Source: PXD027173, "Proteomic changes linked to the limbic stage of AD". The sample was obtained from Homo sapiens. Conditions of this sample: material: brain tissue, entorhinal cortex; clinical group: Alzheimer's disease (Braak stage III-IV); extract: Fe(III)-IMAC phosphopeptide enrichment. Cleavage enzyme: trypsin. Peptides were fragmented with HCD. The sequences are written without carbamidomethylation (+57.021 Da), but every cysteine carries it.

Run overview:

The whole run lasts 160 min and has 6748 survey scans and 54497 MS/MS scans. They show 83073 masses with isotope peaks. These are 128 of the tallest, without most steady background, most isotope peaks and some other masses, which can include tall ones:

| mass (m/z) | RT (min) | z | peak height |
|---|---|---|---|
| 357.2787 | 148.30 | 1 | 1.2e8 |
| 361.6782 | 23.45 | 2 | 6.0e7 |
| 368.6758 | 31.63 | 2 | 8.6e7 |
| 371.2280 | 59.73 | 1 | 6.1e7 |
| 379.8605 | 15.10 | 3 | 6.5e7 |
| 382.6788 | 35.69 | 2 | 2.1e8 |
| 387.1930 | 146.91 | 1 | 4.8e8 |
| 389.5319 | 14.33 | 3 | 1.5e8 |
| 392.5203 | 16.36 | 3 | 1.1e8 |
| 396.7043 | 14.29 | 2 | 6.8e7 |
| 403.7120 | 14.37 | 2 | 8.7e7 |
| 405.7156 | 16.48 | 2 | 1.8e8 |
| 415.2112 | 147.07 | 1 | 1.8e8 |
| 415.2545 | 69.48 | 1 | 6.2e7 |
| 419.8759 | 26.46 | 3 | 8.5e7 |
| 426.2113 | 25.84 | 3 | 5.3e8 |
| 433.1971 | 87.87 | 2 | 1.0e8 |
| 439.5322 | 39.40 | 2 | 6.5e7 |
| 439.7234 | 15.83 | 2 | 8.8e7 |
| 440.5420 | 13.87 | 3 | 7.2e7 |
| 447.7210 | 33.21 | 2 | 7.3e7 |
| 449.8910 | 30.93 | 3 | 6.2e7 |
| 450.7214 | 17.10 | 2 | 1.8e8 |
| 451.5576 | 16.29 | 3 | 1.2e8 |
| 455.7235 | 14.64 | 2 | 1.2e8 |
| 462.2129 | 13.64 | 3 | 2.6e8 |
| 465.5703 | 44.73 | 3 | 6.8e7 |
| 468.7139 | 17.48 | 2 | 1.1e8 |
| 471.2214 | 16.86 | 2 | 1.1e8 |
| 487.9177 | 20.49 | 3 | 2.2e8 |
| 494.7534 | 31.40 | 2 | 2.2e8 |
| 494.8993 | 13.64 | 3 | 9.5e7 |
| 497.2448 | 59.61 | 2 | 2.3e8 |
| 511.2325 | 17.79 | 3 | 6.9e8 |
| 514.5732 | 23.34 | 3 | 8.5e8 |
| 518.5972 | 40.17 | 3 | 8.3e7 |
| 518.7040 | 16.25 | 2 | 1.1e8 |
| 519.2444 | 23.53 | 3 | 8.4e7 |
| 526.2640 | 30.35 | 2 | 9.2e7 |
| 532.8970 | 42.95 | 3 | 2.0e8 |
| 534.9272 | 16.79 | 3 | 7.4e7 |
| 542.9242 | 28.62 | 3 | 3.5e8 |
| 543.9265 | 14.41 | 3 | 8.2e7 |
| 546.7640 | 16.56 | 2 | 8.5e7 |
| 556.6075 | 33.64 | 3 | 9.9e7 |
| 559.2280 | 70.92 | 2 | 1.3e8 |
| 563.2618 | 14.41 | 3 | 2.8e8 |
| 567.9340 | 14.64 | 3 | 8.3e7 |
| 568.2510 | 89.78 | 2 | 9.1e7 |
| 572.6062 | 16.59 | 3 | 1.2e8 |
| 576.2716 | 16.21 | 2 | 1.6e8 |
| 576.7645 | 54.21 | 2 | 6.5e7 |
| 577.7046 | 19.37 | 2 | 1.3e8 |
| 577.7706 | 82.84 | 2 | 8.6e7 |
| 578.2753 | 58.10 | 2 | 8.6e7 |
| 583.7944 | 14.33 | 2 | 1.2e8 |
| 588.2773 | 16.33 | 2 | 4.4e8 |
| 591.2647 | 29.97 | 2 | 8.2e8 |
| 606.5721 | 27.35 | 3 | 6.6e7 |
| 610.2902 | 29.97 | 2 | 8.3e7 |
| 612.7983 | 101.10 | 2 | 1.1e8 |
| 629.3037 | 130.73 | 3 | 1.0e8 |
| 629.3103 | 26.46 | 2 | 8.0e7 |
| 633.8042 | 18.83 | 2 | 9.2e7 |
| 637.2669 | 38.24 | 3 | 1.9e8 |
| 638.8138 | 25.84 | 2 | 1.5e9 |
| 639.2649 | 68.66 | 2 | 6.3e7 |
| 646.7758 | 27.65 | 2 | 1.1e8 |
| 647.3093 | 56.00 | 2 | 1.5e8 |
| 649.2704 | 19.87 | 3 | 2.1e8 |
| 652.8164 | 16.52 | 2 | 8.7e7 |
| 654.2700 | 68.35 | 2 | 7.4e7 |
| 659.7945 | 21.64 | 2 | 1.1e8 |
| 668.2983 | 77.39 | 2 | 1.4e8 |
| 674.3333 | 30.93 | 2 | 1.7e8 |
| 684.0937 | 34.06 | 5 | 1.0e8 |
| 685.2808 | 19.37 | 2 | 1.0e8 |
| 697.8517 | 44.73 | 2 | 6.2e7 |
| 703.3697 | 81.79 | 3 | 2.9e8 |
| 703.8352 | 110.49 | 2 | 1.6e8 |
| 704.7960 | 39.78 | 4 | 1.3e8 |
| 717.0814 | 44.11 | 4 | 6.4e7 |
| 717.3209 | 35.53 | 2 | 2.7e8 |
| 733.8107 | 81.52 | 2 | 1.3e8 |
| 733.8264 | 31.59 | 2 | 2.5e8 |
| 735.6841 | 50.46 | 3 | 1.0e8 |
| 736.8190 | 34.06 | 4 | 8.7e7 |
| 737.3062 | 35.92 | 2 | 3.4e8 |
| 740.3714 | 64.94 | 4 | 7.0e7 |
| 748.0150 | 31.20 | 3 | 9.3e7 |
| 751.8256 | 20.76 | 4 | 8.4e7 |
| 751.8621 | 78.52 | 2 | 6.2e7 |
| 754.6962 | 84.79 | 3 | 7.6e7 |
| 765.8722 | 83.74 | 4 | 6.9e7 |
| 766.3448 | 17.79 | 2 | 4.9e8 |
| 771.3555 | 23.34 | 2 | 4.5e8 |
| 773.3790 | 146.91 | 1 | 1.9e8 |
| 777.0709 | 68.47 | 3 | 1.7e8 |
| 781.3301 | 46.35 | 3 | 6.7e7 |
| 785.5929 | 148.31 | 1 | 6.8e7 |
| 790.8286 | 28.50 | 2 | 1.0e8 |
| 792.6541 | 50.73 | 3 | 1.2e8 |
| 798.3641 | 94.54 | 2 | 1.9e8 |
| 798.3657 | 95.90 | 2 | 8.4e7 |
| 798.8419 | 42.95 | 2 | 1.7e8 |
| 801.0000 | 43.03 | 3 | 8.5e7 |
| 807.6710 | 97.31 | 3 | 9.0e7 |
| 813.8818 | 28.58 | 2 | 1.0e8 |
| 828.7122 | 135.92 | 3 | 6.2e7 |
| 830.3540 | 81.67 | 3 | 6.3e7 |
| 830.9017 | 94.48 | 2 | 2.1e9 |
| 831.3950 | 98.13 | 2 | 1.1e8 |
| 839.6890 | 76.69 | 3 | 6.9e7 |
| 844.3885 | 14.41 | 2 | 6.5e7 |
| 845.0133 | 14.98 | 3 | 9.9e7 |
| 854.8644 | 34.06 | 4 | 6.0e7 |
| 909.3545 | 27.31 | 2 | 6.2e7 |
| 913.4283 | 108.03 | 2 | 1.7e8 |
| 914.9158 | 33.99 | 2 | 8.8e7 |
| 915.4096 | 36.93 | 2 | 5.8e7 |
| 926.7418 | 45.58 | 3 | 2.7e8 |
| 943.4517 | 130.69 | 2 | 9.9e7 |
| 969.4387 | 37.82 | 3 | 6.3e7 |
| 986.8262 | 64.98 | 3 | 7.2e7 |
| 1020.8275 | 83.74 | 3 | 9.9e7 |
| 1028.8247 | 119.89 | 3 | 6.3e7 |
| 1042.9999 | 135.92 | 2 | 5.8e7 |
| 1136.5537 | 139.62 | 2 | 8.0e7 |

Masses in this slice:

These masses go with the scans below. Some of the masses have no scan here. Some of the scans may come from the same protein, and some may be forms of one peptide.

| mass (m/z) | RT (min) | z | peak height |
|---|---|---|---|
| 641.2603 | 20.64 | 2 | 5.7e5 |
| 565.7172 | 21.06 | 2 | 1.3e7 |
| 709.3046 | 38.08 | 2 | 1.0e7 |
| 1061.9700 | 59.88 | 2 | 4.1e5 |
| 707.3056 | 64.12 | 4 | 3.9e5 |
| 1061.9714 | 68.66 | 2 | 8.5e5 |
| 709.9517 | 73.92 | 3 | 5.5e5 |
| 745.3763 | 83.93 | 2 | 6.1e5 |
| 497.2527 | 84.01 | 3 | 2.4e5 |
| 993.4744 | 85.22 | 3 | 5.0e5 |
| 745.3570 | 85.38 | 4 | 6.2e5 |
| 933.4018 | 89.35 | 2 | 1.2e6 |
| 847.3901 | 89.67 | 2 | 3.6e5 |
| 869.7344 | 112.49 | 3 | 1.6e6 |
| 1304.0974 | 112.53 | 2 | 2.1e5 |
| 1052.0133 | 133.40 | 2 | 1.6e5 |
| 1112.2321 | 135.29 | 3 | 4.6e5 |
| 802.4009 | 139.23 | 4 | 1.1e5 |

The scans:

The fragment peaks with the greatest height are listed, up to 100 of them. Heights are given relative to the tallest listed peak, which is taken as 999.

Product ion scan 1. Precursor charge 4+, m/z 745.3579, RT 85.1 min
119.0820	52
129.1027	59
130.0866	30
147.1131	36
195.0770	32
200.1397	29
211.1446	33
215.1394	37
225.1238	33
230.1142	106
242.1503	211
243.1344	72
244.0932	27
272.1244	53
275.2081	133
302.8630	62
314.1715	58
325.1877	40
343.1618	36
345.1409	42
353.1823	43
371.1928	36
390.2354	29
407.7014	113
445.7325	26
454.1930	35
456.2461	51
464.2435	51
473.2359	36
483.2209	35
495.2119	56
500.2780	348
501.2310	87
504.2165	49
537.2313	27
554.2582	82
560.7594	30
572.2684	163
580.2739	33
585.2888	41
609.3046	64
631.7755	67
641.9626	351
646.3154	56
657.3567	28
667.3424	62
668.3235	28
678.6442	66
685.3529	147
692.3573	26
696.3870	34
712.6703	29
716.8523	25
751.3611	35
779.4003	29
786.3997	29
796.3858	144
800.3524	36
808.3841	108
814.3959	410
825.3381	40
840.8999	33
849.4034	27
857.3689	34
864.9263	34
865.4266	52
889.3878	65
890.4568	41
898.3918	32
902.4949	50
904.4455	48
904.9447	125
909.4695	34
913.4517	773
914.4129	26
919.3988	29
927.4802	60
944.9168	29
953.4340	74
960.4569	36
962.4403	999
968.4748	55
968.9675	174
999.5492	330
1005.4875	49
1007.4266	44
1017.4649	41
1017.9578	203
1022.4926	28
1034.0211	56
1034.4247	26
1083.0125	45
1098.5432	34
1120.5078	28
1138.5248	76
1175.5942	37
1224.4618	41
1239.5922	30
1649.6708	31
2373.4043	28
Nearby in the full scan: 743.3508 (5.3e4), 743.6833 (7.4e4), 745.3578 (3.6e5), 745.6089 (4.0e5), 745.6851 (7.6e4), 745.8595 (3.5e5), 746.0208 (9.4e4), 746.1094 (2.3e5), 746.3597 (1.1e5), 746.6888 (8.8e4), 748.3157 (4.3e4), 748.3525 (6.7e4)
Leading candidate: TQDGVALEIQPLNS[+79.9663]QEGIDNEEKDKK
Estimated confidence: high
Source protein: Plasma membrane calcium-transporting ATPase 4 (ATP2B4, P23634)
Labelled peaks:
y16^2: 962.4403
y16-98^2: 913.4517
b8: 814.3959
y16^3: 641.9626
internal IQ: 242.1503
y17-17^2: 1017.9578
b6: 572.2684
b7: 685.3529
b8-18: 796.3858
y2: 275.2081
y14-98^2: 808.3841
b2: 230.1142
b5: 501.2310
b6-18: 554.2582
y19-18^2: 1138.5248
y16-18^2: 953.4340
internal LE: 243.1344
b7-18: 667.3424
b9: 927.4802
y1-18: 129.1027
internal ALE: 314.1715
y18-98^2: 1034.0211
internal DGV: 272.1244
y15-98^2 M+1: 865.4266
y8: 1005.4875
y18^2: 1083.0125
internal EIQ-18: 353.1823
b3: 345.1409
y17-18^2: 1017.4649
y7: 890.4568
internal PLN: 325.1877
internal LE-28: 215.1394
y10: 1175.5942
y13^2: 800.3524
internal EIQ: 371.1928
a5: 473.2359
internal IDN: 343.1618
y1: 147.1131
b5-18: 483.2209
y13-98^2: 751.3611
y15-98^2: 864.9263
y19-98^2: 1098.5432
y14^2: 857.3689
b9-18: 909.4695
internal LE-18: 225.1238
internal PL: 211.1446
y1-17: 130.0866
y21^2: 1239.5922
a8: 786.3997
y3: 390.2354
b7-17: 668.3235
a7: 657.3567
internal QD: 244.0932
y7^2: 445.7325
y12^2: 716.8523

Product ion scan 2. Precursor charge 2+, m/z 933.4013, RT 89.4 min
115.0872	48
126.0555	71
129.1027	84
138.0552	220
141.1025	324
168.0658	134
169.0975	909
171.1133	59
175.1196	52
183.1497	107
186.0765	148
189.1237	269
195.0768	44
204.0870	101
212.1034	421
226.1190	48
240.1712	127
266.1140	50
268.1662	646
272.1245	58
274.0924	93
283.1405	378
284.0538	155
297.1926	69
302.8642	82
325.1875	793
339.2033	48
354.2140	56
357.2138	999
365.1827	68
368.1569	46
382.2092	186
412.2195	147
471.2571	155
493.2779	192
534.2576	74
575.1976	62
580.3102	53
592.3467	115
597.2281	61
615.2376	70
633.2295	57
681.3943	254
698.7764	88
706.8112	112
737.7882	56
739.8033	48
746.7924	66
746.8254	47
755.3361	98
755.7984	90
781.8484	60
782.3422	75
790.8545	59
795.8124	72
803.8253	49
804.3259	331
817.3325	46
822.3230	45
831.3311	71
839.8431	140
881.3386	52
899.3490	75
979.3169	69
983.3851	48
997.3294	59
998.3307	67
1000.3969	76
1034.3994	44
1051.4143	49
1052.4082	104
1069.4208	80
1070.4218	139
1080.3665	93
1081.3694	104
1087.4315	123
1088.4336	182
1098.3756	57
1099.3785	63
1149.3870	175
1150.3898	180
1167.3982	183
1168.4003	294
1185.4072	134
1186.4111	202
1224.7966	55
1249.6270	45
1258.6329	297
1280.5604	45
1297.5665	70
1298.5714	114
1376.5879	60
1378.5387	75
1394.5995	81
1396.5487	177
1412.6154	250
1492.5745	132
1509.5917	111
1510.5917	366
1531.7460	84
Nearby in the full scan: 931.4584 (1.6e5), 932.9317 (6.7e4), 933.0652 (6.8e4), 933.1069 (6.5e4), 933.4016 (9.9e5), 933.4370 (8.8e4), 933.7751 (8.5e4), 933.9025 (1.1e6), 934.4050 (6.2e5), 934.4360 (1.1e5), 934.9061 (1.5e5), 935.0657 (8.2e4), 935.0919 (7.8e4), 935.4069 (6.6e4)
Leading candidate: EAAGGNDS[+79.9663]SGATSPINPAVA
Estimated confidence: low
Not ruled out: EAAGGNDSS[+79.9663]GATSPINPAVA (low)
The site of the modification is ambiguous.
Source protein: Neural cell adhesion molecule L1 (L1CAM, P32004)
Labelled peaks under the best match:
y4: 357.2138
internal PIN: 325.1875
internal PAV: 268.1662
internal NPA: 283.1405
y2: 189.1237
y7: 681.3943
internal PINPA: 493.2779
internal NPAV: 382.2092
b13-18: 1167.3982
y5: 471.2571
internal SPIN: 412.2195
b13: 1185.4072
b16-17: 1492.5745
b13-98: 1087.4315
internal PINPAV: 592.3467
b16: 1509.5917
b12-18 M+1: 1081.3694
b12-18: 1080.3665
b12-98: 1000.3969
b11-98: 899.3490
b15-98: 1297.5665
b7: 615.2376
b11-18: 979.3169
b11 M+1: 998.3307
b12 M+1: 1099.3785
b7-18: 597.2281
y2-18: 171.1133
b11: 997.3294
b3: 272.1245
b12: 1098.3756
y4-18: 339.2033
b5-18: 368.1569

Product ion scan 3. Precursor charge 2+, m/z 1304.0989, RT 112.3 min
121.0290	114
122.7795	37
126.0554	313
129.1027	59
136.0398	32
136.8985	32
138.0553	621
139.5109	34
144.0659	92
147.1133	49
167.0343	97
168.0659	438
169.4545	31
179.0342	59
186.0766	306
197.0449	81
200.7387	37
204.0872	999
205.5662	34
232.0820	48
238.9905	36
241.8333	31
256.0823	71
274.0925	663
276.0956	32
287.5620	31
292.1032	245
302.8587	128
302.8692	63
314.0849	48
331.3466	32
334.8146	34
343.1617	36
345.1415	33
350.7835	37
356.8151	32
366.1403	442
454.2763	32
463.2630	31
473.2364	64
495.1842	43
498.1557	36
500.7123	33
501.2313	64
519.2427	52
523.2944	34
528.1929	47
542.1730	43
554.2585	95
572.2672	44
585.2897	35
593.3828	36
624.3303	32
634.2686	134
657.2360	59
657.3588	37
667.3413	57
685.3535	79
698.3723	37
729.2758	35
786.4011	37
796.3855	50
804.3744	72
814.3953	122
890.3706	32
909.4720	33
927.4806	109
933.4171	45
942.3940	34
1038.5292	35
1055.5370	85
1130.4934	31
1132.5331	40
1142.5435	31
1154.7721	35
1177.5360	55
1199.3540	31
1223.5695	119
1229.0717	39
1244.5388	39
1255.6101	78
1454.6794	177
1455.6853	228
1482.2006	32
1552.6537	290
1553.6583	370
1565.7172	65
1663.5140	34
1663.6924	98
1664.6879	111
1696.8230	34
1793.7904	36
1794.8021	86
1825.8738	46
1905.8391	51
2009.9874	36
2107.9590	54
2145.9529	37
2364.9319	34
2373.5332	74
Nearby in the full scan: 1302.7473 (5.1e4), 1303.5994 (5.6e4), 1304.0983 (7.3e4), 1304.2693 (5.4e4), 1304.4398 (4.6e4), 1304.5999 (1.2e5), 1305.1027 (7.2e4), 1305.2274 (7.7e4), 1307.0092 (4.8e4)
Relative to scan 1, the neutral mass is about 371.22 Da lighter. Recurring here: that scan's b3, b5, b6, b7, b8, b9 and y1. Shifted by that mass: scan 1's y7 to 519.2427 (y4 here), y8 to 634.2686 (y5 here), y10 to 804.3744 (y7 here).
Leading candidate: TQDGVALEIQPLNS[+79.9663]QEGIDNEEK
Estimated confidence: high
Source protein: Plasma membrane calcium-transporting ATPase 4 (ATP2B4, P23634)
Labelled peaks:
y13 M+1: 1553.6583
y13: 1552.6537
y13-98 M+1: 1455.6853
y13-98: 1454.6794
y5: 634.2686
b8: 814.3953
y14-17 M+1: 1664.6879
b9: 927.4806
y14-17: 1663.6924
b6-18: 554.2585
b10: 1055.5370
b7: 685.3535
y7: 804.3744
b5: 501.2313
a5: 473.2364
y1-18: 129.1027
b7-18: 667.3413
y4: 519.2427
b8-18: 796.3855
y1: 147.1133
y8: 933.4171
b6: 572.2672
y11-98: 1244.5388
a8: 786.4011
a7: 657.3588
y15: 1793.7904
b3: 345.1415
b9-18: 909.4720
y10-98: 1130.4934

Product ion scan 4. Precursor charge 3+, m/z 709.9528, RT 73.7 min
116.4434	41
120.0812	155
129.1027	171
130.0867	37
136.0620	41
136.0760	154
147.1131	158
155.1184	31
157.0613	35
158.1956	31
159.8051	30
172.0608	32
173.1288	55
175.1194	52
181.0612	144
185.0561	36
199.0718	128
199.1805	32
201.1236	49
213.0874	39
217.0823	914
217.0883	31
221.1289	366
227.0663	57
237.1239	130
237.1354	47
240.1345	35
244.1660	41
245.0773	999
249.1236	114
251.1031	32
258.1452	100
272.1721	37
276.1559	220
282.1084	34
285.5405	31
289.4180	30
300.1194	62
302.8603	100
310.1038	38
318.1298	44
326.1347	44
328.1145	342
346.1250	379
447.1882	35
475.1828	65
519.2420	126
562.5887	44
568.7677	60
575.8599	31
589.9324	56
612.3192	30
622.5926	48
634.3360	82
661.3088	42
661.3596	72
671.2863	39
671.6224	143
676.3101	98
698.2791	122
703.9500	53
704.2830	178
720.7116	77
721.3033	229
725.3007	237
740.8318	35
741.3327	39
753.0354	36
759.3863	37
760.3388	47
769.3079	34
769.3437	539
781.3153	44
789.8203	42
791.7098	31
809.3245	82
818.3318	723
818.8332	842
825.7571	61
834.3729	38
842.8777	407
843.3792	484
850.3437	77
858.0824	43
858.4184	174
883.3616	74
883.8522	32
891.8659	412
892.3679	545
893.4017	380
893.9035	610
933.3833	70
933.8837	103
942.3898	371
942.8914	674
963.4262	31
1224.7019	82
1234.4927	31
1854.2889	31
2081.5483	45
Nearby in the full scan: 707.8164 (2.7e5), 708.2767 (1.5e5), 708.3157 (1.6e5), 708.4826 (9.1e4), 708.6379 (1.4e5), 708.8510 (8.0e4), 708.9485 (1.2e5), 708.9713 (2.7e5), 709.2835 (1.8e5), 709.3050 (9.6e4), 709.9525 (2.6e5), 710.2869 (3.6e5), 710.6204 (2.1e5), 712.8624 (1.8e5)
Leading candidate: DETFGEYRS[+79.9663]LESDNEEK
Estimated confidence: high
Source protein: Neural cell adhesion molecule L1 (L1CAM, P32004)
Labelled peaks:
b2: 245.0773
a2: 217.0823
y13^2 M+1: 818.8332
y13^2: 818.3318
y15^2 M+1: 942.8914
y15-98^2 M+1: 893.9035
y14^2 M+1: 892.3679
y13-98^2: 769.3437
y14-98^2 M+1: 843.3792
y14^2: 891.8659
y14-98^2: 842.8777
y15-98^2: 893.4017
b3: 346.1250
y15^2: 942.3898
internal TF-28: 221.1289
b3-18: 328.1145
y11^2: 725.3007
y6: 721.3033
y2: 276.1559
b11^2: 704.2830
y1-18: 129.1027
y1: 147.1131
immonium F: 120.0812
immonium Y: 136.0760
y4: 519.2420
internal TF: 249.1236
y15-17^2: 933.8837
y2-18: 258.1452
y11-98^2: 676.3101
y13-18^2: 809.3245
y7: 850.3437
y15-18^2: 933.3833
b4-18: 475.1828
b2-18: 227.0663
precursor-18^3: 703.9500
a3: 318.1298
y12-17^2: 781.3153
y12^2: 789.8203
y12-98^2 M+1: 741.3327
y1-17: 130.0867
y12-98^2: 740.8318
y8: 963.4262

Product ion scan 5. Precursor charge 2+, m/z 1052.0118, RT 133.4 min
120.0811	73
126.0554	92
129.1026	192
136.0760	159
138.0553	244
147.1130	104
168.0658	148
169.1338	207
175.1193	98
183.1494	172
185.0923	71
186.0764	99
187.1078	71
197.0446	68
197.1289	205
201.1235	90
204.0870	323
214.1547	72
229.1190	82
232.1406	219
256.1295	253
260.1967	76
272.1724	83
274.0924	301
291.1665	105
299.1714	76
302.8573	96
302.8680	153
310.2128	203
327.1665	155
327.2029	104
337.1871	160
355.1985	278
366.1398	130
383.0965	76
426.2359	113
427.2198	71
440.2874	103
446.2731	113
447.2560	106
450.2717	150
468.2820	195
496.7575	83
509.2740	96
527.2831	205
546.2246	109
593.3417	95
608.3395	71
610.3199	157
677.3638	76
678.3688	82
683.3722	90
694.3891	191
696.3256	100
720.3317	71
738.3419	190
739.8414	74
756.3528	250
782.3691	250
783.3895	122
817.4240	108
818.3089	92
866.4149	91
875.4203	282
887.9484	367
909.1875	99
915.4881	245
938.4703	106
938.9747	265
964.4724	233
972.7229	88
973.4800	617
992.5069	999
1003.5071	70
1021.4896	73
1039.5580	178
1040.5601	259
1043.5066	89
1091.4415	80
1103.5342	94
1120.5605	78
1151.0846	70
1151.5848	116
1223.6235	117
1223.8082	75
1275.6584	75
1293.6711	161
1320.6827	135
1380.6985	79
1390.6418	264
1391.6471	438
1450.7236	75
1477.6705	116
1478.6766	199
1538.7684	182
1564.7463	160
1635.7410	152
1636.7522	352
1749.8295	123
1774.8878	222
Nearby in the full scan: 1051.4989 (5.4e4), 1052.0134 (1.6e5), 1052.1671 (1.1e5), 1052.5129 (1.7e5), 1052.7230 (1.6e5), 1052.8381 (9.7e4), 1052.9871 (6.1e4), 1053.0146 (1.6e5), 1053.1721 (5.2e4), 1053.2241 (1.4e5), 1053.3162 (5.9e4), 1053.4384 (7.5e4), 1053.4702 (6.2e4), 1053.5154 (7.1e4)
Leading candidate: SAPVLGTSPSS[+79.9663]PTFTFTLGR
Estimated confidence: fairly high
Not ruled out: SAPVLGTSPS[+79.9663]SPTFTFTLGR (very low)
The site of the modification is ambiguous.
Source protein: Rho GTPase-activating protein 23 (ARHGAP23, Q9P227)
Labelled peaks under the best match:
y12 M+1: 1391.6471
b4: 355.1985
y12: 1390.6418
b3: 256.1295
y18-17^2: 964.4724
y2: 232.1406
internal PVL: 310.2128
y13 M+1: 1478.6766
b5: 468.2820
y6: 694.3891
y9: 1039.5580
b4-18: 337.1871
y15: 1635.7410
b5-18: 450.2717
y13: 1477.6705
y4: 446.2731
a4: 327.2029
a5: 440.2874
y1: 175.1193
y5: 593.3417
precursor-17^2: 1043.5066
y6-17: 677.3638
immonium F: 120.0811
b7-18: 608.3395

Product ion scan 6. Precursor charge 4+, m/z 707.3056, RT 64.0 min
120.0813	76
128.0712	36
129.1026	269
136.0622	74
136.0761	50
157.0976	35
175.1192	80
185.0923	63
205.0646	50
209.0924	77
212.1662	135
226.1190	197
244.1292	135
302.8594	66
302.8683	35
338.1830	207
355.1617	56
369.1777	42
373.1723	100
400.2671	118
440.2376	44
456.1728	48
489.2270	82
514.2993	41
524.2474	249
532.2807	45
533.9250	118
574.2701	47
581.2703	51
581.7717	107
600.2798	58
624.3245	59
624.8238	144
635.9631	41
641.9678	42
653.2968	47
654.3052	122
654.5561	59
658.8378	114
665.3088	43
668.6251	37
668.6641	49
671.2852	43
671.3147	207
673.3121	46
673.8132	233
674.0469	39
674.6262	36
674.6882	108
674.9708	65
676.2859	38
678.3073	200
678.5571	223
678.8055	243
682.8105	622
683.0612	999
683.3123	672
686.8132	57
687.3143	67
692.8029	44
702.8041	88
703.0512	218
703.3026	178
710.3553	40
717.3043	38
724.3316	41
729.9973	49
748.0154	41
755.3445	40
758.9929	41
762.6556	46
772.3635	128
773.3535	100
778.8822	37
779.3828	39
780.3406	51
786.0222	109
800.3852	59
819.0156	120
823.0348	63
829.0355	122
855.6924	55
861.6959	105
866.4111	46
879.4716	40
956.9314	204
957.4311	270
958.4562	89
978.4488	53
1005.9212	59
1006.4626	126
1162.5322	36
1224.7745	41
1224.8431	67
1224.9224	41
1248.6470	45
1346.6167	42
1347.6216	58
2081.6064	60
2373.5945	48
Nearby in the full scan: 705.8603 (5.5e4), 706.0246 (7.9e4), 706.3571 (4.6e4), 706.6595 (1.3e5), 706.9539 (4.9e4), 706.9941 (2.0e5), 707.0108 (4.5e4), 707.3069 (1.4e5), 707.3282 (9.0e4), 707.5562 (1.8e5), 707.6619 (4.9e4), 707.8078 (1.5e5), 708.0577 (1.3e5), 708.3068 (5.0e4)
Leading candidate: DKEDTQVDS[+79.9663]EARPMKDETFGEYR
Estimated confidence: high
Source protein: Neural cell adhesion molecule L1 (L1CAM, P32004)
Labelled peaks:
precursor-98^4 M+1: 683.0612
precursor-98^4 M+2: 683.3123
precursor-98^4: 682.8105
y16-98^2 M+1: 957.4311
y4: 524.2474
b12-98^2: 678.8055
precursor-17^4: 703.0512
y2: 338.1830
y5: 671.3147
y16-98^2: 956.9314
y11-17^2: 678.3073
b2-18: 226.1190
precursor-17^4 M+1: 703.3026
b2: 244.1292
y6: 772.3635
y17-98^2: 1006.4626
y13^3: 533.9250
y21^3: 861.6959
b3: 373.1723
precursor-18^4: 702.8041
y1: 175.1192
immonium F: 120.0813
y11^2 M+1: 687.3143
y13^2: 800.3852
y16^2: 1005.9212
y11^2: 686.8132
b3-18: 355.1617
y19^3: 780.3406
immonium Y: 136.0761
b6: 717.3043

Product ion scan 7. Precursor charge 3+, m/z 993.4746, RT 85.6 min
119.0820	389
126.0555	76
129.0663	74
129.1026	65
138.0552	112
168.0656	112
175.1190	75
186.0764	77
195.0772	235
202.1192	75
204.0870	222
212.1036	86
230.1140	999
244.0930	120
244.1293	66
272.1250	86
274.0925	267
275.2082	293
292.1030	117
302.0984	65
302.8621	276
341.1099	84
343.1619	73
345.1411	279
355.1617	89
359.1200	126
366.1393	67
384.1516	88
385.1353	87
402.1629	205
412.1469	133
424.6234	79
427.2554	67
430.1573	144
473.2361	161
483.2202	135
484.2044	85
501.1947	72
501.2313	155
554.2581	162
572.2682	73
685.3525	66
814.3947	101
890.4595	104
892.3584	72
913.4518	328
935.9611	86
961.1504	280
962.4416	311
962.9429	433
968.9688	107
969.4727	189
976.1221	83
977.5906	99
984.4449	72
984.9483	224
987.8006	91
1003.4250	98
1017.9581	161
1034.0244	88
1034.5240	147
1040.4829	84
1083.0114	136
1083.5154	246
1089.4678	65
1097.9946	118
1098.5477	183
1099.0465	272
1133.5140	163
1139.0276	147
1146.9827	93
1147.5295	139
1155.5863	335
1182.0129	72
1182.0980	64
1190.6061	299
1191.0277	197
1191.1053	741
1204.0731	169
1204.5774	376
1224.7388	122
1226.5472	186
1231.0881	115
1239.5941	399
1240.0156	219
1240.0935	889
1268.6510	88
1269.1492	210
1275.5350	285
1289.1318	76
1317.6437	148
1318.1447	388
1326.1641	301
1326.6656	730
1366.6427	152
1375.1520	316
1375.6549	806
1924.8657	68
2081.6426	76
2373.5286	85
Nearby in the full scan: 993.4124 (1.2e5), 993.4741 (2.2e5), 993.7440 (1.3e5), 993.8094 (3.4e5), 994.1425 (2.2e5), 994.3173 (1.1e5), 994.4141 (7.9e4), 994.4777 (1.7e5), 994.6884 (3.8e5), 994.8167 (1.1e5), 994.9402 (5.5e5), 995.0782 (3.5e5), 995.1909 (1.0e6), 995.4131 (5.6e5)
The same neutral mass as scan 1, at another charge. Recurring here: scan 1's b6, b7, b8, y2, y7, y16^2, y18^2 and y21^2.
Leading candidate: TQDGVALEIQPLNS[+79.9663]QEGIDNEEKDKK
Estimated confidence: fairly high
Source protein: Plasma membrane calcium-transporting ATPase 4 (ATP2B4, P23634)
Labelled peaks:
b2: 230.1140
y21^2 M+1: 1240.0935
y24^2 M+1: 1375.6549
y21-98^2 M+1: 1191.1053
y24-98^2 M+1: 1326.6656
y16^2 M+1: 962.9429
y21^2: 1239.5941
y23^2 M+1: 1318.1447
y20^2 M+1: 1204.5774
y16-98^2: 913.4518
y24^2: 1375.1520
y16^2: 962.4416
y24-98^2: 1326.1641
y21-98^2: 1190.6061
y2: 275.2082
b3: 345.1411
y19-98^2 M+1: 1099.0465
y18^2 M+1: 1083.5154
y23-98^2 M+1: 1269.1492
b4: 402.1629
y19-98^2: 1098.5477
y20^2: 1204.0731
b6-18: 554.2581
a5: 473.2361
y17-17^2: 1017.9581
b5: 501.2313
y24-17^2: 1366.6427
y23^2: 1317.6437
y19-17^2: 1139.0276
y18-98^2 M+1: 1034.5240
y19^2: 1147.5295
y18^2: 1083.0114
b5-18: 483.2202
internal DNE: 359.1200
y21-17^2: 1231.0881
y7: 890.4595
b8: 814.3947
precursor-17^3: 987.8006
b4-18: 384.1516
y23-98^2: 1268.6510
y18-98^2: 1034.0244
b4-17: 385.1353
internal DGV: 272.1250
b2-18: 212.1036
b5-17: 484.2044
internal DNE-18: 341.1099
y22^2: 1289.1318
a2: 202.1192
b6: 572.2682
internal IDN: 343.1619
internal ALEI: 427.2554
b7: 685.3525
y1-18: 129.1026

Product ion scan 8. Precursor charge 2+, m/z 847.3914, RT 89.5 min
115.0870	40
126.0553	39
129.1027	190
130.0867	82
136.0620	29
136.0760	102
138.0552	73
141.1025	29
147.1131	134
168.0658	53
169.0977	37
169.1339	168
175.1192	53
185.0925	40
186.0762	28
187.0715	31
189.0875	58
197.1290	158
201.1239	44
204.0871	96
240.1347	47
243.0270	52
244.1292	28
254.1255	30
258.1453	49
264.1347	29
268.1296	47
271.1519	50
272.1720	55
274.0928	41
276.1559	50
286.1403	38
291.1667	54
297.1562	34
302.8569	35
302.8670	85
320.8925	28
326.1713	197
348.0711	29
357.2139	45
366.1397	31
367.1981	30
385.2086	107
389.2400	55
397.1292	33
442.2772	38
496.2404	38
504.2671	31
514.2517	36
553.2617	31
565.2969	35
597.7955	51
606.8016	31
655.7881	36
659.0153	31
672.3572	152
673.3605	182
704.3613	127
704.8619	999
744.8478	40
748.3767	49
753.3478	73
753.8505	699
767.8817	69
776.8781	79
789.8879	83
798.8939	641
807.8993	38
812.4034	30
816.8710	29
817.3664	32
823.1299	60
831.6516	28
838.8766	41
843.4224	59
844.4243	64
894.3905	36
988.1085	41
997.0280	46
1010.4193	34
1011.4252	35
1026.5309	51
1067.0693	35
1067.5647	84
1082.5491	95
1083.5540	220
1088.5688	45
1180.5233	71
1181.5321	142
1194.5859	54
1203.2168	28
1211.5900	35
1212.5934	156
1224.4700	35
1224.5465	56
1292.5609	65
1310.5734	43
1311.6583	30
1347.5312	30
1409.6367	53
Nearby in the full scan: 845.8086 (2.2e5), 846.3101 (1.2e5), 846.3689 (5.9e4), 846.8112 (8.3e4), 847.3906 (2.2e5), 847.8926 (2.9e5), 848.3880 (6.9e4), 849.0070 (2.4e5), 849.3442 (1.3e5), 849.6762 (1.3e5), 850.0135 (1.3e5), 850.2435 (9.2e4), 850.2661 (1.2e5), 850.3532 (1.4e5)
Leading candidate: TSPVEGLS[+79.9663]GNPADLEK
Estimated confidence: high
Source protein: Plasma membrane calcium-transporting ATPase 4 (ATP2B4, P23634)
Labelled peaks:
y1-18: 129.1027
y6: 672.3572
y1: 147.1131
y14-98^2: 704.3613
b4: 385.2086
y11-98: 1082.5491
y1-17: 130.0867
y14^2: 753.3478
y11: 1180.5233
y8 M+1: 844.4243
y8: 843.4224
b2: 189.0875
y3: 389.2400
y2: 276.1559
a3: 258.1453
b3-18: 268.1296
a4: 357.2139
precursor-17^2: 838.8766
b5-18: 496.2404
b3: 286.1403
b5: 514.2517
y9 M+1: 1011.4252
y12-98: 1211.5900
y9: 1010.4193
y4: 504.2671
b6-18: 553.2617
b4-18: 367.1981

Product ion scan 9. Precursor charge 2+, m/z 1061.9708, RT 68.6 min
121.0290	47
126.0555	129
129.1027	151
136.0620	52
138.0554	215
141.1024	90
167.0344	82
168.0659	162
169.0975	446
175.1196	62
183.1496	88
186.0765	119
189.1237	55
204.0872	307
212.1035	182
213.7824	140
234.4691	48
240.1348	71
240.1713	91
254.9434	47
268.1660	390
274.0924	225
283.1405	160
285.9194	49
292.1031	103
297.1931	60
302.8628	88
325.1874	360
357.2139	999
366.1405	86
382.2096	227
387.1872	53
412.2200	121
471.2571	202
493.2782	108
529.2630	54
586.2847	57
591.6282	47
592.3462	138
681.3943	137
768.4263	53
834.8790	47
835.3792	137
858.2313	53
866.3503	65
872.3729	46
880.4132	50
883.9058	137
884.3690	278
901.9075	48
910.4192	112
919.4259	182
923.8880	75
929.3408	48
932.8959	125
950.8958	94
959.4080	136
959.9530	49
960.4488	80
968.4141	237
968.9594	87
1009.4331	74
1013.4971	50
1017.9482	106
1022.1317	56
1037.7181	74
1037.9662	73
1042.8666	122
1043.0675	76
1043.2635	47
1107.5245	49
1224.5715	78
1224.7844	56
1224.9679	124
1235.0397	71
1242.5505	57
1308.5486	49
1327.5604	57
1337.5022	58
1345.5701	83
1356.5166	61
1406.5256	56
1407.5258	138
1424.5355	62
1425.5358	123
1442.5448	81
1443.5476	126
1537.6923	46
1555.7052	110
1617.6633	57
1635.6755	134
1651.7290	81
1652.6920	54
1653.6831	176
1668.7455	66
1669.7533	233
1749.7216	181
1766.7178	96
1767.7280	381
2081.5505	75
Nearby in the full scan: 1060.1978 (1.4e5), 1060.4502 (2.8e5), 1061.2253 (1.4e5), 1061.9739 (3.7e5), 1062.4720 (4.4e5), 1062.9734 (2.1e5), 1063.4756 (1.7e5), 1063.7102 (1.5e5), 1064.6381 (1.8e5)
Leading candidate: EKEAAGGNDSS[+79.9663]GATSPINPAVA
Estimated confidence: fairly high
Source protein: Neural cell adhesion molecule L1 (L1CAM, P32004)
Labelled peaks:
y4: 357.2139
internal PAV: 268.1660
internal PIN: 325.1874
internal NPAV: 382.2096
y5: 471.2571
internal NPA: 283.1405
internal PINPAV: 592.3462
y7: 681.3943
b10: 959.4080
b15 M+1: 1443.5476
internal SPIN: 412.2200
internal PINPA: 493.2782
b18: 1766.7178
b15: 1442.5448
b19-17^2: 923.8880
b2-18: 240.1348
b18-98: 1668.7455
b15-18: 1424.5355
b14-18: 1337.5022
b6: 586.2847
y2: 189.1237
b17: 1652.6920
b5: 529.2630
b3: 387.1872
y8: 768.4263
b18-98^2: 834.8790
b9: 872.3729

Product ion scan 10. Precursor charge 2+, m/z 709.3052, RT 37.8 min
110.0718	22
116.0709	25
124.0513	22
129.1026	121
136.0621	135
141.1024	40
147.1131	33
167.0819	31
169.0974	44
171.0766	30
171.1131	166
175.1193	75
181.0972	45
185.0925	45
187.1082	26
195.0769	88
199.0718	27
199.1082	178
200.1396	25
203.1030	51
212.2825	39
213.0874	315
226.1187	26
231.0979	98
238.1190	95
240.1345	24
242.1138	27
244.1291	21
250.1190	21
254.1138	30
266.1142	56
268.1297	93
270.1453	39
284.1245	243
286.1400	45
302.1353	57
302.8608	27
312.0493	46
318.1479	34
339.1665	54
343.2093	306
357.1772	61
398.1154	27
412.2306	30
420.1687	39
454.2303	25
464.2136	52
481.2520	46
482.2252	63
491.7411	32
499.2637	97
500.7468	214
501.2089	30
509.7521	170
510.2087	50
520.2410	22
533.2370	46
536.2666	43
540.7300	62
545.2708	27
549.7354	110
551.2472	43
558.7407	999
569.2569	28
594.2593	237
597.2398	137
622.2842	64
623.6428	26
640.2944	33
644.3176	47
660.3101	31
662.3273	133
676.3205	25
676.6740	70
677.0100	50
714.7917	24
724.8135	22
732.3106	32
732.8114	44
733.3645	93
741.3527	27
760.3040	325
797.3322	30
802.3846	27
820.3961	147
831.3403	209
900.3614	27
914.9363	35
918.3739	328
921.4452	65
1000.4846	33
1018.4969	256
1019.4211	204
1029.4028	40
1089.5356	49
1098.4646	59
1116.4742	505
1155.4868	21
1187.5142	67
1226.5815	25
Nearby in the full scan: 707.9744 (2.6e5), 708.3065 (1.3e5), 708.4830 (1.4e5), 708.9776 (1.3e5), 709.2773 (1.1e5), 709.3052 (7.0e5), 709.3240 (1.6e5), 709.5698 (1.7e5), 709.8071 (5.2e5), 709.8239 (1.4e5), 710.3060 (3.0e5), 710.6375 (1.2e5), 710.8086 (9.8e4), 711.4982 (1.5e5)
Leading candidate: ETAPTSAYSS[+79.9663]PAR
Estimated confidence: high
Source protein: Heat shock 70 kDa protein 12A (HSPA12A, O43301)
Labelled peaks:
y10^2: 558.7407
y10: 1116.4742
y8: 918.3739
y6: 760.3040
b2-18: 213.0874
y3: 343.2093
y10-98: 1018.4969
b3-18: 284.1245
y11^2: 594.2593
y7: 831.3403
y9: 1019.4211
internal PT: 199.1082
y10-98^2: 509.7521
internal PT-28: 171.1131
y8-98: 820.3961
y5: 597.2398
y6-98: 662.3273
y10-18^2: 549.7354
b2: 231.0979
y5-98: 499.2637
y7-98: 733.3645
internal PTS-18: 268.1297
y1: 175.1193
y11: 1187.5142
y9-98: 921.4452
b5-18: 482.2252
internal APTS: 357.1772
y10-18: 1098.4646
b3: 302.1353
a2: 203.1030
y4: 510.2087
y11-98: 1089.5356
internal PTS: 286.1400
internal PT-18: 181.0972
internal AP: 169.0974
internal AP-28: 141.1024
internal TAP: 270.1453
b7-18: 640.2944
precursor-98^2: 660.3101
y9-18^2: 501.2089
y4-98: 412.2306
b6-18: 569.2569
y8-18: 900.3614
y11-98^2: 545.2708
internal PTSAY: 520.2410

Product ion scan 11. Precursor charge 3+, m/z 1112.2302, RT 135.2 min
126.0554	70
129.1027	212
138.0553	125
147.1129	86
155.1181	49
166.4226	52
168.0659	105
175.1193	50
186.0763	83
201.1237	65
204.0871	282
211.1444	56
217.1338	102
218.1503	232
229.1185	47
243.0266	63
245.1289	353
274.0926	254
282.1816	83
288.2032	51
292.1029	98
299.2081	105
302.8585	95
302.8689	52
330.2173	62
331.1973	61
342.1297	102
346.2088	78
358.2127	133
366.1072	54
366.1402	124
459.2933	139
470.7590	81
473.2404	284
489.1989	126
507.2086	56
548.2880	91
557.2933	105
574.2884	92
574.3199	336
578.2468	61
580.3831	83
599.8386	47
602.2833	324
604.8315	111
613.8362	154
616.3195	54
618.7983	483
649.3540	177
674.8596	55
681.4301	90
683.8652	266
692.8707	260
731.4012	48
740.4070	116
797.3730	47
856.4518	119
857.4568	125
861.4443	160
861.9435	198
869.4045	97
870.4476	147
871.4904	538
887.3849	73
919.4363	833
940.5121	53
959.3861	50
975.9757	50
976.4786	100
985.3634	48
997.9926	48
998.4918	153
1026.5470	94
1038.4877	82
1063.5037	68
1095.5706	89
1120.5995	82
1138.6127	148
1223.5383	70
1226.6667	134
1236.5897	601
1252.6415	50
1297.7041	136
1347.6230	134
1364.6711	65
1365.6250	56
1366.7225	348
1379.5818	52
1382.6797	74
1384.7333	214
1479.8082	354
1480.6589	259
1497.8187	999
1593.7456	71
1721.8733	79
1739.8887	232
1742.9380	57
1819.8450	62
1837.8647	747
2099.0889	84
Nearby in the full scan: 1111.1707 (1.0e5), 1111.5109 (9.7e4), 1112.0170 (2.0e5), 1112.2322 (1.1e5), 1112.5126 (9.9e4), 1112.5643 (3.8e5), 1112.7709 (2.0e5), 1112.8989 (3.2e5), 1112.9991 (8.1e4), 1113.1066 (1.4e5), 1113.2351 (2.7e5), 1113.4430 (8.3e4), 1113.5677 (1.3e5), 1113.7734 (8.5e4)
Leading candidate: KVAPLATTEDSLASIPFIDEPTS[+79.9663]PSIDLQAK
Estimated confidence: high
Source protein: Rho GTPase-activating protein 23 (ARHGAP23, Q9P227)
Labelled peaks:
b15: 1497.8187
y16^2: 919.4363
y16: 1837.8647
y11: 1236.5897
y8: 871.4904
y11^2: 618.7983
b15-18: 1479.8082
internal PF: 245.1289
b14-18: 1366.7225
y5: 574.3199
internal PFIDE: 602.2833
internal PFID: 473.2404
b14-18^2: 683.8652
b14^2: 692.8707
y13: 1480.6589
y2: 218.1503
y16-98: 1739.8887
b14: 1384.7333
y1-18: 129.1027
b13^2: 649.3540
b12^2: 613.8362
y11-98: 1138.6127
y16-98^2: 870.4476
y4: 459.2933
b13: 1297.7041
b12: 1226.6667
y12-18: 1347.6230
internal IPF: 358.2127
b15-18^2: 740.4070
b12-18^2: 604.8315
b11^2: 557.2933
b3: 299.2081
internal DEP: 342.1297
internal PF-28: 217.1338
y17^2 M+1: 976.4786
b10: 1026.5470
b11-18^2: 548.2880
b7: 681.4301
b11-18: 1095.5706
y1: 147.1129
b20: 2099.0889
b3-17: 282.1816
b6: 580.3831
y9: 1038.4877
y9-98^2: 470.7590
y3: 346.2088
y13-98: 1382.6797
y14: 1593.7456
y2-17: 201.1237
y16-18: 1819.8450
y12: 1365.6250
b2-17: 211.1444
internal PTS[+79.9663]: 366.1072
y9-98: 940.5121
y17^2: 975.9757
y14^2: 797.3730
internal ID: 229.1185

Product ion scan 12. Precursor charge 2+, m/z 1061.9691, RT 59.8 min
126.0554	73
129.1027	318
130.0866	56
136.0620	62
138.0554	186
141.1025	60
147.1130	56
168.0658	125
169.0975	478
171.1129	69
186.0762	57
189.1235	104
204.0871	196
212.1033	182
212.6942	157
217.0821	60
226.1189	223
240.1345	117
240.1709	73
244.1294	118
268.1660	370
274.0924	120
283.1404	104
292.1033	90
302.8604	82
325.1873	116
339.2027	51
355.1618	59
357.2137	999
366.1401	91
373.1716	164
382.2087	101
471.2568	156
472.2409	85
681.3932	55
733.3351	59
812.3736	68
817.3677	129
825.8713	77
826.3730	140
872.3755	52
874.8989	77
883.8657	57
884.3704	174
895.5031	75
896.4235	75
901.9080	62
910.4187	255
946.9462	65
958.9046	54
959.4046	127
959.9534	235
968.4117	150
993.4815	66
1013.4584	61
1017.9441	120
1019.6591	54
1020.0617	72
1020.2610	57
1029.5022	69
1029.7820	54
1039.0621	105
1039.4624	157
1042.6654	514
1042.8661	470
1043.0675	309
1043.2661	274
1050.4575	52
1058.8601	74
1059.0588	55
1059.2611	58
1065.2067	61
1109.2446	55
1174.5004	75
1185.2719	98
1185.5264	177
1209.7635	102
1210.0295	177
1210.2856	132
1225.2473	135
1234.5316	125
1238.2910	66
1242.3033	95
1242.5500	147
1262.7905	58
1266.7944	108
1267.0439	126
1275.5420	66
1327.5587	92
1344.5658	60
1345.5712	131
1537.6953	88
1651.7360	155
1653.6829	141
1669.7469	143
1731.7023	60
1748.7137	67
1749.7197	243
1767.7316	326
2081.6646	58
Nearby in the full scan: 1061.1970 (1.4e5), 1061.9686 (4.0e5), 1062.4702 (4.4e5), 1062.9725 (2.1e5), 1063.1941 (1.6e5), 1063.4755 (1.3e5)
The same precursor as scan 9, but 9 min earlier. A modification may sit on another residue here, which would move the fragments between the two sites. Shared peaks include scan 9's b9, b10, y2, y4, y5 and y7.
Leading candidate: EKEAAGGNDSSGATS[+79.9663]PINPAVA
Estimated confidence: fairly high
Source protein: Neural cell adhesion molecule L1 (L1CAM, P32004)
Labelled peaks:
y4: 357.2137
y5: 471.2568
b10: 959.4046
y13-17: 1234.5316
b2-18: 240.1345
y2: 189.1235
b13: 1174.5004
y2-18: 171.1129
b18-18: 1748.7137
b14: 1275.5420
b15-98: 1344.5658
b18^2: 883.8657
y7: 681.3932
b20-18^2: 958.9046
b9: 872.3755
y4-18: 339.2027

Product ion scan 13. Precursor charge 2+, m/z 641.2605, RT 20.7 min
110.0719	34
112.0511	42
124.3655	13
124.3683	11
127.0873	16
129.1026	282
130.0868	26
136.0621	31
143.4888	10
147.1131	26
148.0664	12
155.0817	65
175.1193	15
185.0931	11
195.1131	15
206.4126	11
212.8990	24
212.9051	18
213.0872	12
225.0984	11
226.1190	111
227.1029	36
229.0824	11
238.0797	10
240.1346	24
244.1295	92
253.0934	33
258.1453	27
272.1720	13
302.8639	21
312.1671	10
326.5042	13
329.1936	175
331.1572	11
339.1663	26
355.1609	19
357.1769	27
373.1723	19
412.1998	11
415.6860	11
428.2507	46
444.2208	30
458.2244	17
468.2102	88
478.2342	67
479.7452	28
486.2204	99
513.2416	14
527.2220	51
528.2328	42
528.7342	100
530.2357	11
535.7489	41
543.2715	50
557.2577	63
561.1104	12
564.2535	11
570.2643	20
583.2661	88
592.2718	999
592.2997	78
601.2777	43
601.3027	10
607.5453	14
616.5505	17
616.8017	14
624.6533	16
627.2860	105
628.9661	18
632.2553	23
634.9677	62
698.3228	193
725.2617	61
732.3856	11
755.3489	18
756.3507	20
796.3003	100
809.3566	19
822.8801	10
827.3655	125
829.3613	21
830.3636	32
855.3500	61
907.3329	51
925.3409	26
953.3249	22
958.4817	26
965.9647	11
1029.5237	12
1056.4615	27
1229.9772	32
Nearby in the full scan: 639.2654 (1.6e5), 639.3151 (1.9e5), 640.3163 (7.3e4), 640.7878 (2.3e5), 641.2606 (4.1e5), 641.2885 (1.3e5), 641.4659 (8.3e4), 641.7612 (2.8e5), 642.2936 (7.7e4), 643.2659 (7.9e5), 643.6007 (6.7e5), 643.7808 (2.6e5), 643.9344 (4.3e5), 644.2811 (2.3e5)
Leading candidate: [+42.0106]-ADKEAGGS[+79.9663]DGPR
Estimated confidence: high
Source protein: Heat shock 70 kDa protein 12A (HSPA12A, O43301)
Labelled peaks:
precursor-98^2: 592.2718
y8-98: 698.3228
y3: 329.1936
y9-98: 827.3655
y7-98: 627.2860
y8: 796.3003
b4: 486.2204
internal DK: 244.1295
b4-18: 468.2102
y10-98^2: 478.2342
internal GP: 155.0817
b5: 557.2577
b9-98: 855.3500
y7: 725.2617
y9-18: 907.3329
y10^2: 527.2220
y11-98^2: 535.7489
y4: 444.2208
internal KE: 258.1453
b3: 357.1769
y9: 925.3409
b3-18: 339.1663
internal KE-18: 240.1346
precursor-18^2: 632.2553
b9: 953.3249
y6-98: 570.2643
internal DKE: 373.1723
internal DKE-18: 355.1609
a4: 458.2244
internal GP-28: 127.0873
y1: 175.1193
y5-98: 513.2416
y2: 272.1720
b2: 229.0824
y3-17: 312.1671

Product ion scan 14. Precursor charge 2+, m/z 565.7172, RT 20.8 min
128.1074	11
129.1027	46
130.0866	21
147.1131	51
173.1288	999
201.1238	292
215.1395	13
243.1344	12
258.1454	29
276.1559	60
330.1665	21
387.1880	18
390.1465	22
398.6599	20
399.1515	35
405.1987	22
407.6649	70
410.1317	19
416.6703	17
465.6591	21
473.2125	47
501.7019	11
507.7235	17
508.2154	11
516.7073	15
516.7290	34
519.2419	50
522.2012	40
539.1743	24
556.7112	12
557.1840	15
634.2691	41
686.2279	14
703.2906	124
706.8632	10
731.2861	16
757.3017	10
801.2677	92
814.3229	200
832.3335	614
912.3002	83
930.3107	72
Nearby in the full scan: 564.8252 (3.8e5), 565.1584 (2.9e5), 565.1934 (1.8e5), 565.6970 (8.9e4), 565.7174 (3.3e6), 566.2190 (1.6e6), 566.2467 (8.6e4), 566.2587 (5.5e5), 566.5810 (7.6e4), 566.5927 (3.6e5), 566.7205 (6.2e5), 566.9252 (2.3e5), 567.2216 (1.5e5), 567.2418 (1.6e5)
Compared with scan 4, the neutral mass is about 997.42 Da lighter. Shared peaks include scan 4's y1, y2 and y4.
Leading candidate: SLES[+79.9663]DNEEK
Estimated confidence: high
Source protein: Neural cell adhesion molecule L1 (L1CAM, P32004)
Labelled peaks:
a2: 173.1288
y7-98: 832.3335
b2: 201.1238
y6-98: 703.2906
y6: 801.2677
y7-18: 912.3002
y7: 930.3107
y2: 276.1559
y1: 147.1131
y4: 519.2419
y8-98^2: 473.2125
y1-18: 129.1027
y5: 634.2691
y8^2: 522.2012
precursor-98^2: 516.7290
y2-18: 258.1454
y3: 405.1987
y7^2: 465.6591
b3: 330.1665
y1-17: 130.0866
internal LES[+79.9663]: 410.1317
y3-18: 387.1880
y7-98^2: 416.6703
internal LE-28: 215.1395
internal LE: 243.1344
precursor-18^2: 556.7112
b7-98: 757.3017

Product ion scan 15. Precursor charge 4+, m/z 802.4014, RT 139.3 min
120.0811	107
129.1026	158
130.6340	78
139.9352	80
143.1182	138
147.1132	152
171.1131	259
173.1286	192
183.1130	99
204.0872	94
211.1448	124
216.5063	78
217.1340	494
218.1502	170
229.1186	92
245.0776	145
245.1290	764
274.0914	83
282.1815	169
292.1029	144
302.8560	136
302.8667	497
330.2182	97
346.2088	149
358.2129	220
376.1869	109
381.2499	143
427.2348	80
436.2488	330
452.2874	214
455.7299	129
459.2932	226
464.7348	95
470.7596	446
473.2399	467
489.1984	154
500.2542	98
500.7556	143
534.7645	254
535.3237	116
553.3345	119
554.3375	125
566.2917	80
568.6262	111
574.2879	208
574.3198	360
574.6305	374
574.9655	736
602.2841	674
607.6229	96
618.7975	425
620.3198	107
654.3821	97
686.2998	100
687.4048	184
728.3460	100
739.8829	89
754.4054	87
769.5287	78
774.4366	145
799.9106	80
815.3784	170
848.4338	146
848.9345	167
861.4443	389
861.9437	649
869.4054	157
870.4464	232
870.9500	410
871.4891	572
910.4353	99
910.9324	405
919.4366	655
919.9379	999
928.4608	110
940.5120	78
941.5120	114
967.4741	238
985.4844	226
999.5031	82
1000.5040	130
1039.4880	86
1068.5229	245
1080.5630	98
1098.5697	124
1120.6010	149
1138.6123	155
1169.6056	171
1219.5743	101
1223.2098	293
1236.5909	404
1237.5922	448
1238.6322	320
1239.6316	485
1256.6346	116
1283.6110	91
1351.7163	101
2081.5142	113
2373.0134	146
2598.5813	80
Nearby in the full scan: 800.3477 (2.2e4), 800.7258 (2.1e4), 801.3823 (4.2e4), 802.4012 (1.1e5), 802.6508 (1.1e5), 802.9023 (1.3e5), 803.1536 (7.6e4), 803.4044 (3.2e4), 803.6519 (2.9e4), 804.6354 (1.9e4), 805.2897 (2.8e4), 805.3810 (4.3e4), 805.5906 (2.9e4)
Against scan 11, this peptide measures about 128.09 Da lighter. Recurring here: scan 11's y2, y3, y4, y5, y8, y11, y11^2 and y16^2. Moved by the same mass: that scan's b3 to 171.1131 (b2 here), b6 to 452.2874 (b5 here), b7 to 553.3345 (b6 here), b12 to 1098.5697 (b11 here), b13 to 1169.6056 (b12 here).
Leading candidate: VAPLATTEDSLASIPFIDEPTS[+79.9663]PSIDLQAK
Estimated confidence: high
Source protein: Rho GTPase-activating protein 23 (ARHGAP23, Q9P227)
Labelled peaks:
y16^2 M+1: 919.9379
internal PFIDE: 602.2841
y16^2: 919.4366
y8: 871.4891
b13-18 M+1: 1239.6316
internal PFID: 473.2399
y11 M+1: 1237.5922
y9-98^2: 470.7596
y11^2: 618.7975
y16-98^2 M+1: 870.9500
y11: 1236.5909
y5: 574.3198
y8^2: 436.2488
b13-18: 1238.6322
b2: 171.1131
b10-18: 967.4741
y16-98^2: 870.4464
b10: 985.4844
y4: 459.2932
internal IPF: 358.2129
b5: 452.2874
y6: 687.4048
b12: 1169.6056
y2: 218.1502
internal APL: 282.1815
y1-18: 129.1026
y11-98: 1138.6123
y1: 147.1132
y3: 346.2088
y7: 774.4366
b4: 381.2499
a2: 143.1182
b11: 1098.5697
b6: 553.3345
b13: 1256.6346
b6-18: 535.3237
internal FID: 376.1869
immonium F: 120.0811
b14-18: 1351.7163
y16-18^2: 910.4353
b11-18: 1080.5630
b7: 654.3821
y9-98: 940.5120

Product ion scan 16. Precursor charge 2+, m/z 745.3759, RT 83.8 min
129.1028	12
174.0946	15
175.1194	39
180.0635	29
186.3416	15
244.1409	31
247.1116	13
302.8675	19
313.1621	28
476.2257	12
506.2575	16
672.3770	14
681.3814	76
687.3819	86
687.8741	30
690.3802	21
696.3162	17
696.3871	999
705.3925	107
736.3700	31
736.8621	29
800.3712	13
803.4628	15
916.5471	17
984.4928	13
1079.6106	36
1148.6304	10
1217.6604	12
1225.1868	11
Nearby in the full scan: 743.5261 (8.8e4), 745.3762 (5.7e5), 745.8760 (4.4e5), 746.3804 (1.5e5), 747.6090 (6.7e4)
Leading candidate: RSS[+79.9663]YLLAITTER
Estimated confidence: high
Source protein: Rho GTPase-activating protein 23 (ARHGAP23, Q9P227)
Labelled peaks:
precursor-98^2: 696.3871
y1: 175.1194
y9: 1079.6106
precursor-18^2: 736.3700
b2: 244.1409
precursor-17^2: 736.8621
b3-98: 313.1621
y6: 690.3802
y8: 916.5471
y4: 506.2575
y7: 803.4628
b6: 800.3712
b8: 984.4928
b11-98: 1217.6604
b4-98: 476.2257
y10-98: 1148.6304

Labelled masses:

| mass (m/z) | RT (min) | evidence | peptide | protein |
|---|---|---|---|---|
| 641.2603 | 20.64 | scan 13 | [+42.0106]-ADKEAGGS[+79.9663]DGPR | HSPA12A |
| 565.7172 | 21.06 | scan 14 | SLES[+79.9663]DNEEK | L1CAM |
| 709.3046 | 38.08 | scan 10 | ETAPTSAYSS[+79.9663]PAR | HSPA12A |
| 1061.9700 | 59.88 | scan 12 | EKEAAGGNDSSGATS[+79.9663]PINPAVA | L1CAM |
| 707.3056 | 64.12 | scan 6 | DKEDTQVDS[+79.9663]EARPMKDETFGEYR | L1CAM |
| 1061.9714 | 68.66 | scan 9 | EKEAAGGNDSS[+79.9663]GATSPINPAVA | L1CAM |
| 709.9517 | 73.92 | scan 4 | DETFGEYRS[+79.9663]LESDNEEK | L1CAM |
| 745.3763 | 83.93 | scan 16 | RSS[+79.9663]YLLAITTER | ARHGAP23 |
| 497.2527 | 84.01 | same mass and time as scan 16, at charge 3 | RSS[+79.9663]YLLAITTER | ARHGAP23 |
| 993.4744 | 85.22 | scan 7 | TQDGVALEIQPLNS[+79.9663]QEGIDNEEKDKK | ATP2B4 |
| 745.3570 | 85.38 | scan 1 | TQDGVALEIQPLNS[+79.9663]QEGIDNEEKDKK | ATP2B4 |
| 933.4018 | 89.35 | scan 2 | EAAGGNDS[+79.9663]SGATSPINPAVA (site uncertain) | L1CAM |
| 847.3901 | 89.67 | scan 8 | TSPVEGLS[+79.9663]GNPADLEK | ATP2B4 |
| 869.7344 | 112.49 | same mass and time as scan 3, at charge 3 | TQDGVALEIQPLNS[+79.9663]QEGIDNEEK | ATP2B4 |
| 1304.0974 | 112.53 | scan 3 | TQDGVALEIQPLNS[+79.9663]QEGIDNEEK | ATP2B4 |
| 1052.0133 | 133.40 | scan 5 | SAPVLGTSPSS[+79.9663]PTFTFTLGR (site uncertain) | ARHGAP23 |
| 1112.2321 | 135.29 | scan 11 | KVAPLATTEDSLASIPFIDEPTS[+79.9663]PSIDLQAK | ARHGAP23 |
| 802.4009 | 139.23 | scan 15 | VAPLATTEDSLASIPFIDEPTS[+79.9663]PSIDLQAK | ARHGAP23 |

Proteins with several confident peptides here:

- Scans 1, 3, 7 and 8: 3 peptides of Plasma membrane calcium-transporting ATPase 4 (ATP2B4, P23634). These scans cover residues 60-75 and 315-340 of its 1241 residues.
- Scans 2, 4, 6, 9, 12 and 14: 5 peptides of Neural cell adhesion molecule L1 (L1CAM, P32004). These scans cover residues 1155-1186 and 1234-1255 of its 1257 residues.
- Scans 5, 11, 15 and 16: 4 peptides of Rho GTPase-activating protein 23 (ARHGAP23, Q9P227). These scans cover residues 532-562, 576-595 and 609-620 of its 1491 residues.
- Scans 10 and 13: 2 peptides of Heat shock 70 kDa protein 12A (HSPA12A, O43301). These scans cover residues 2-26 of its 675 residues.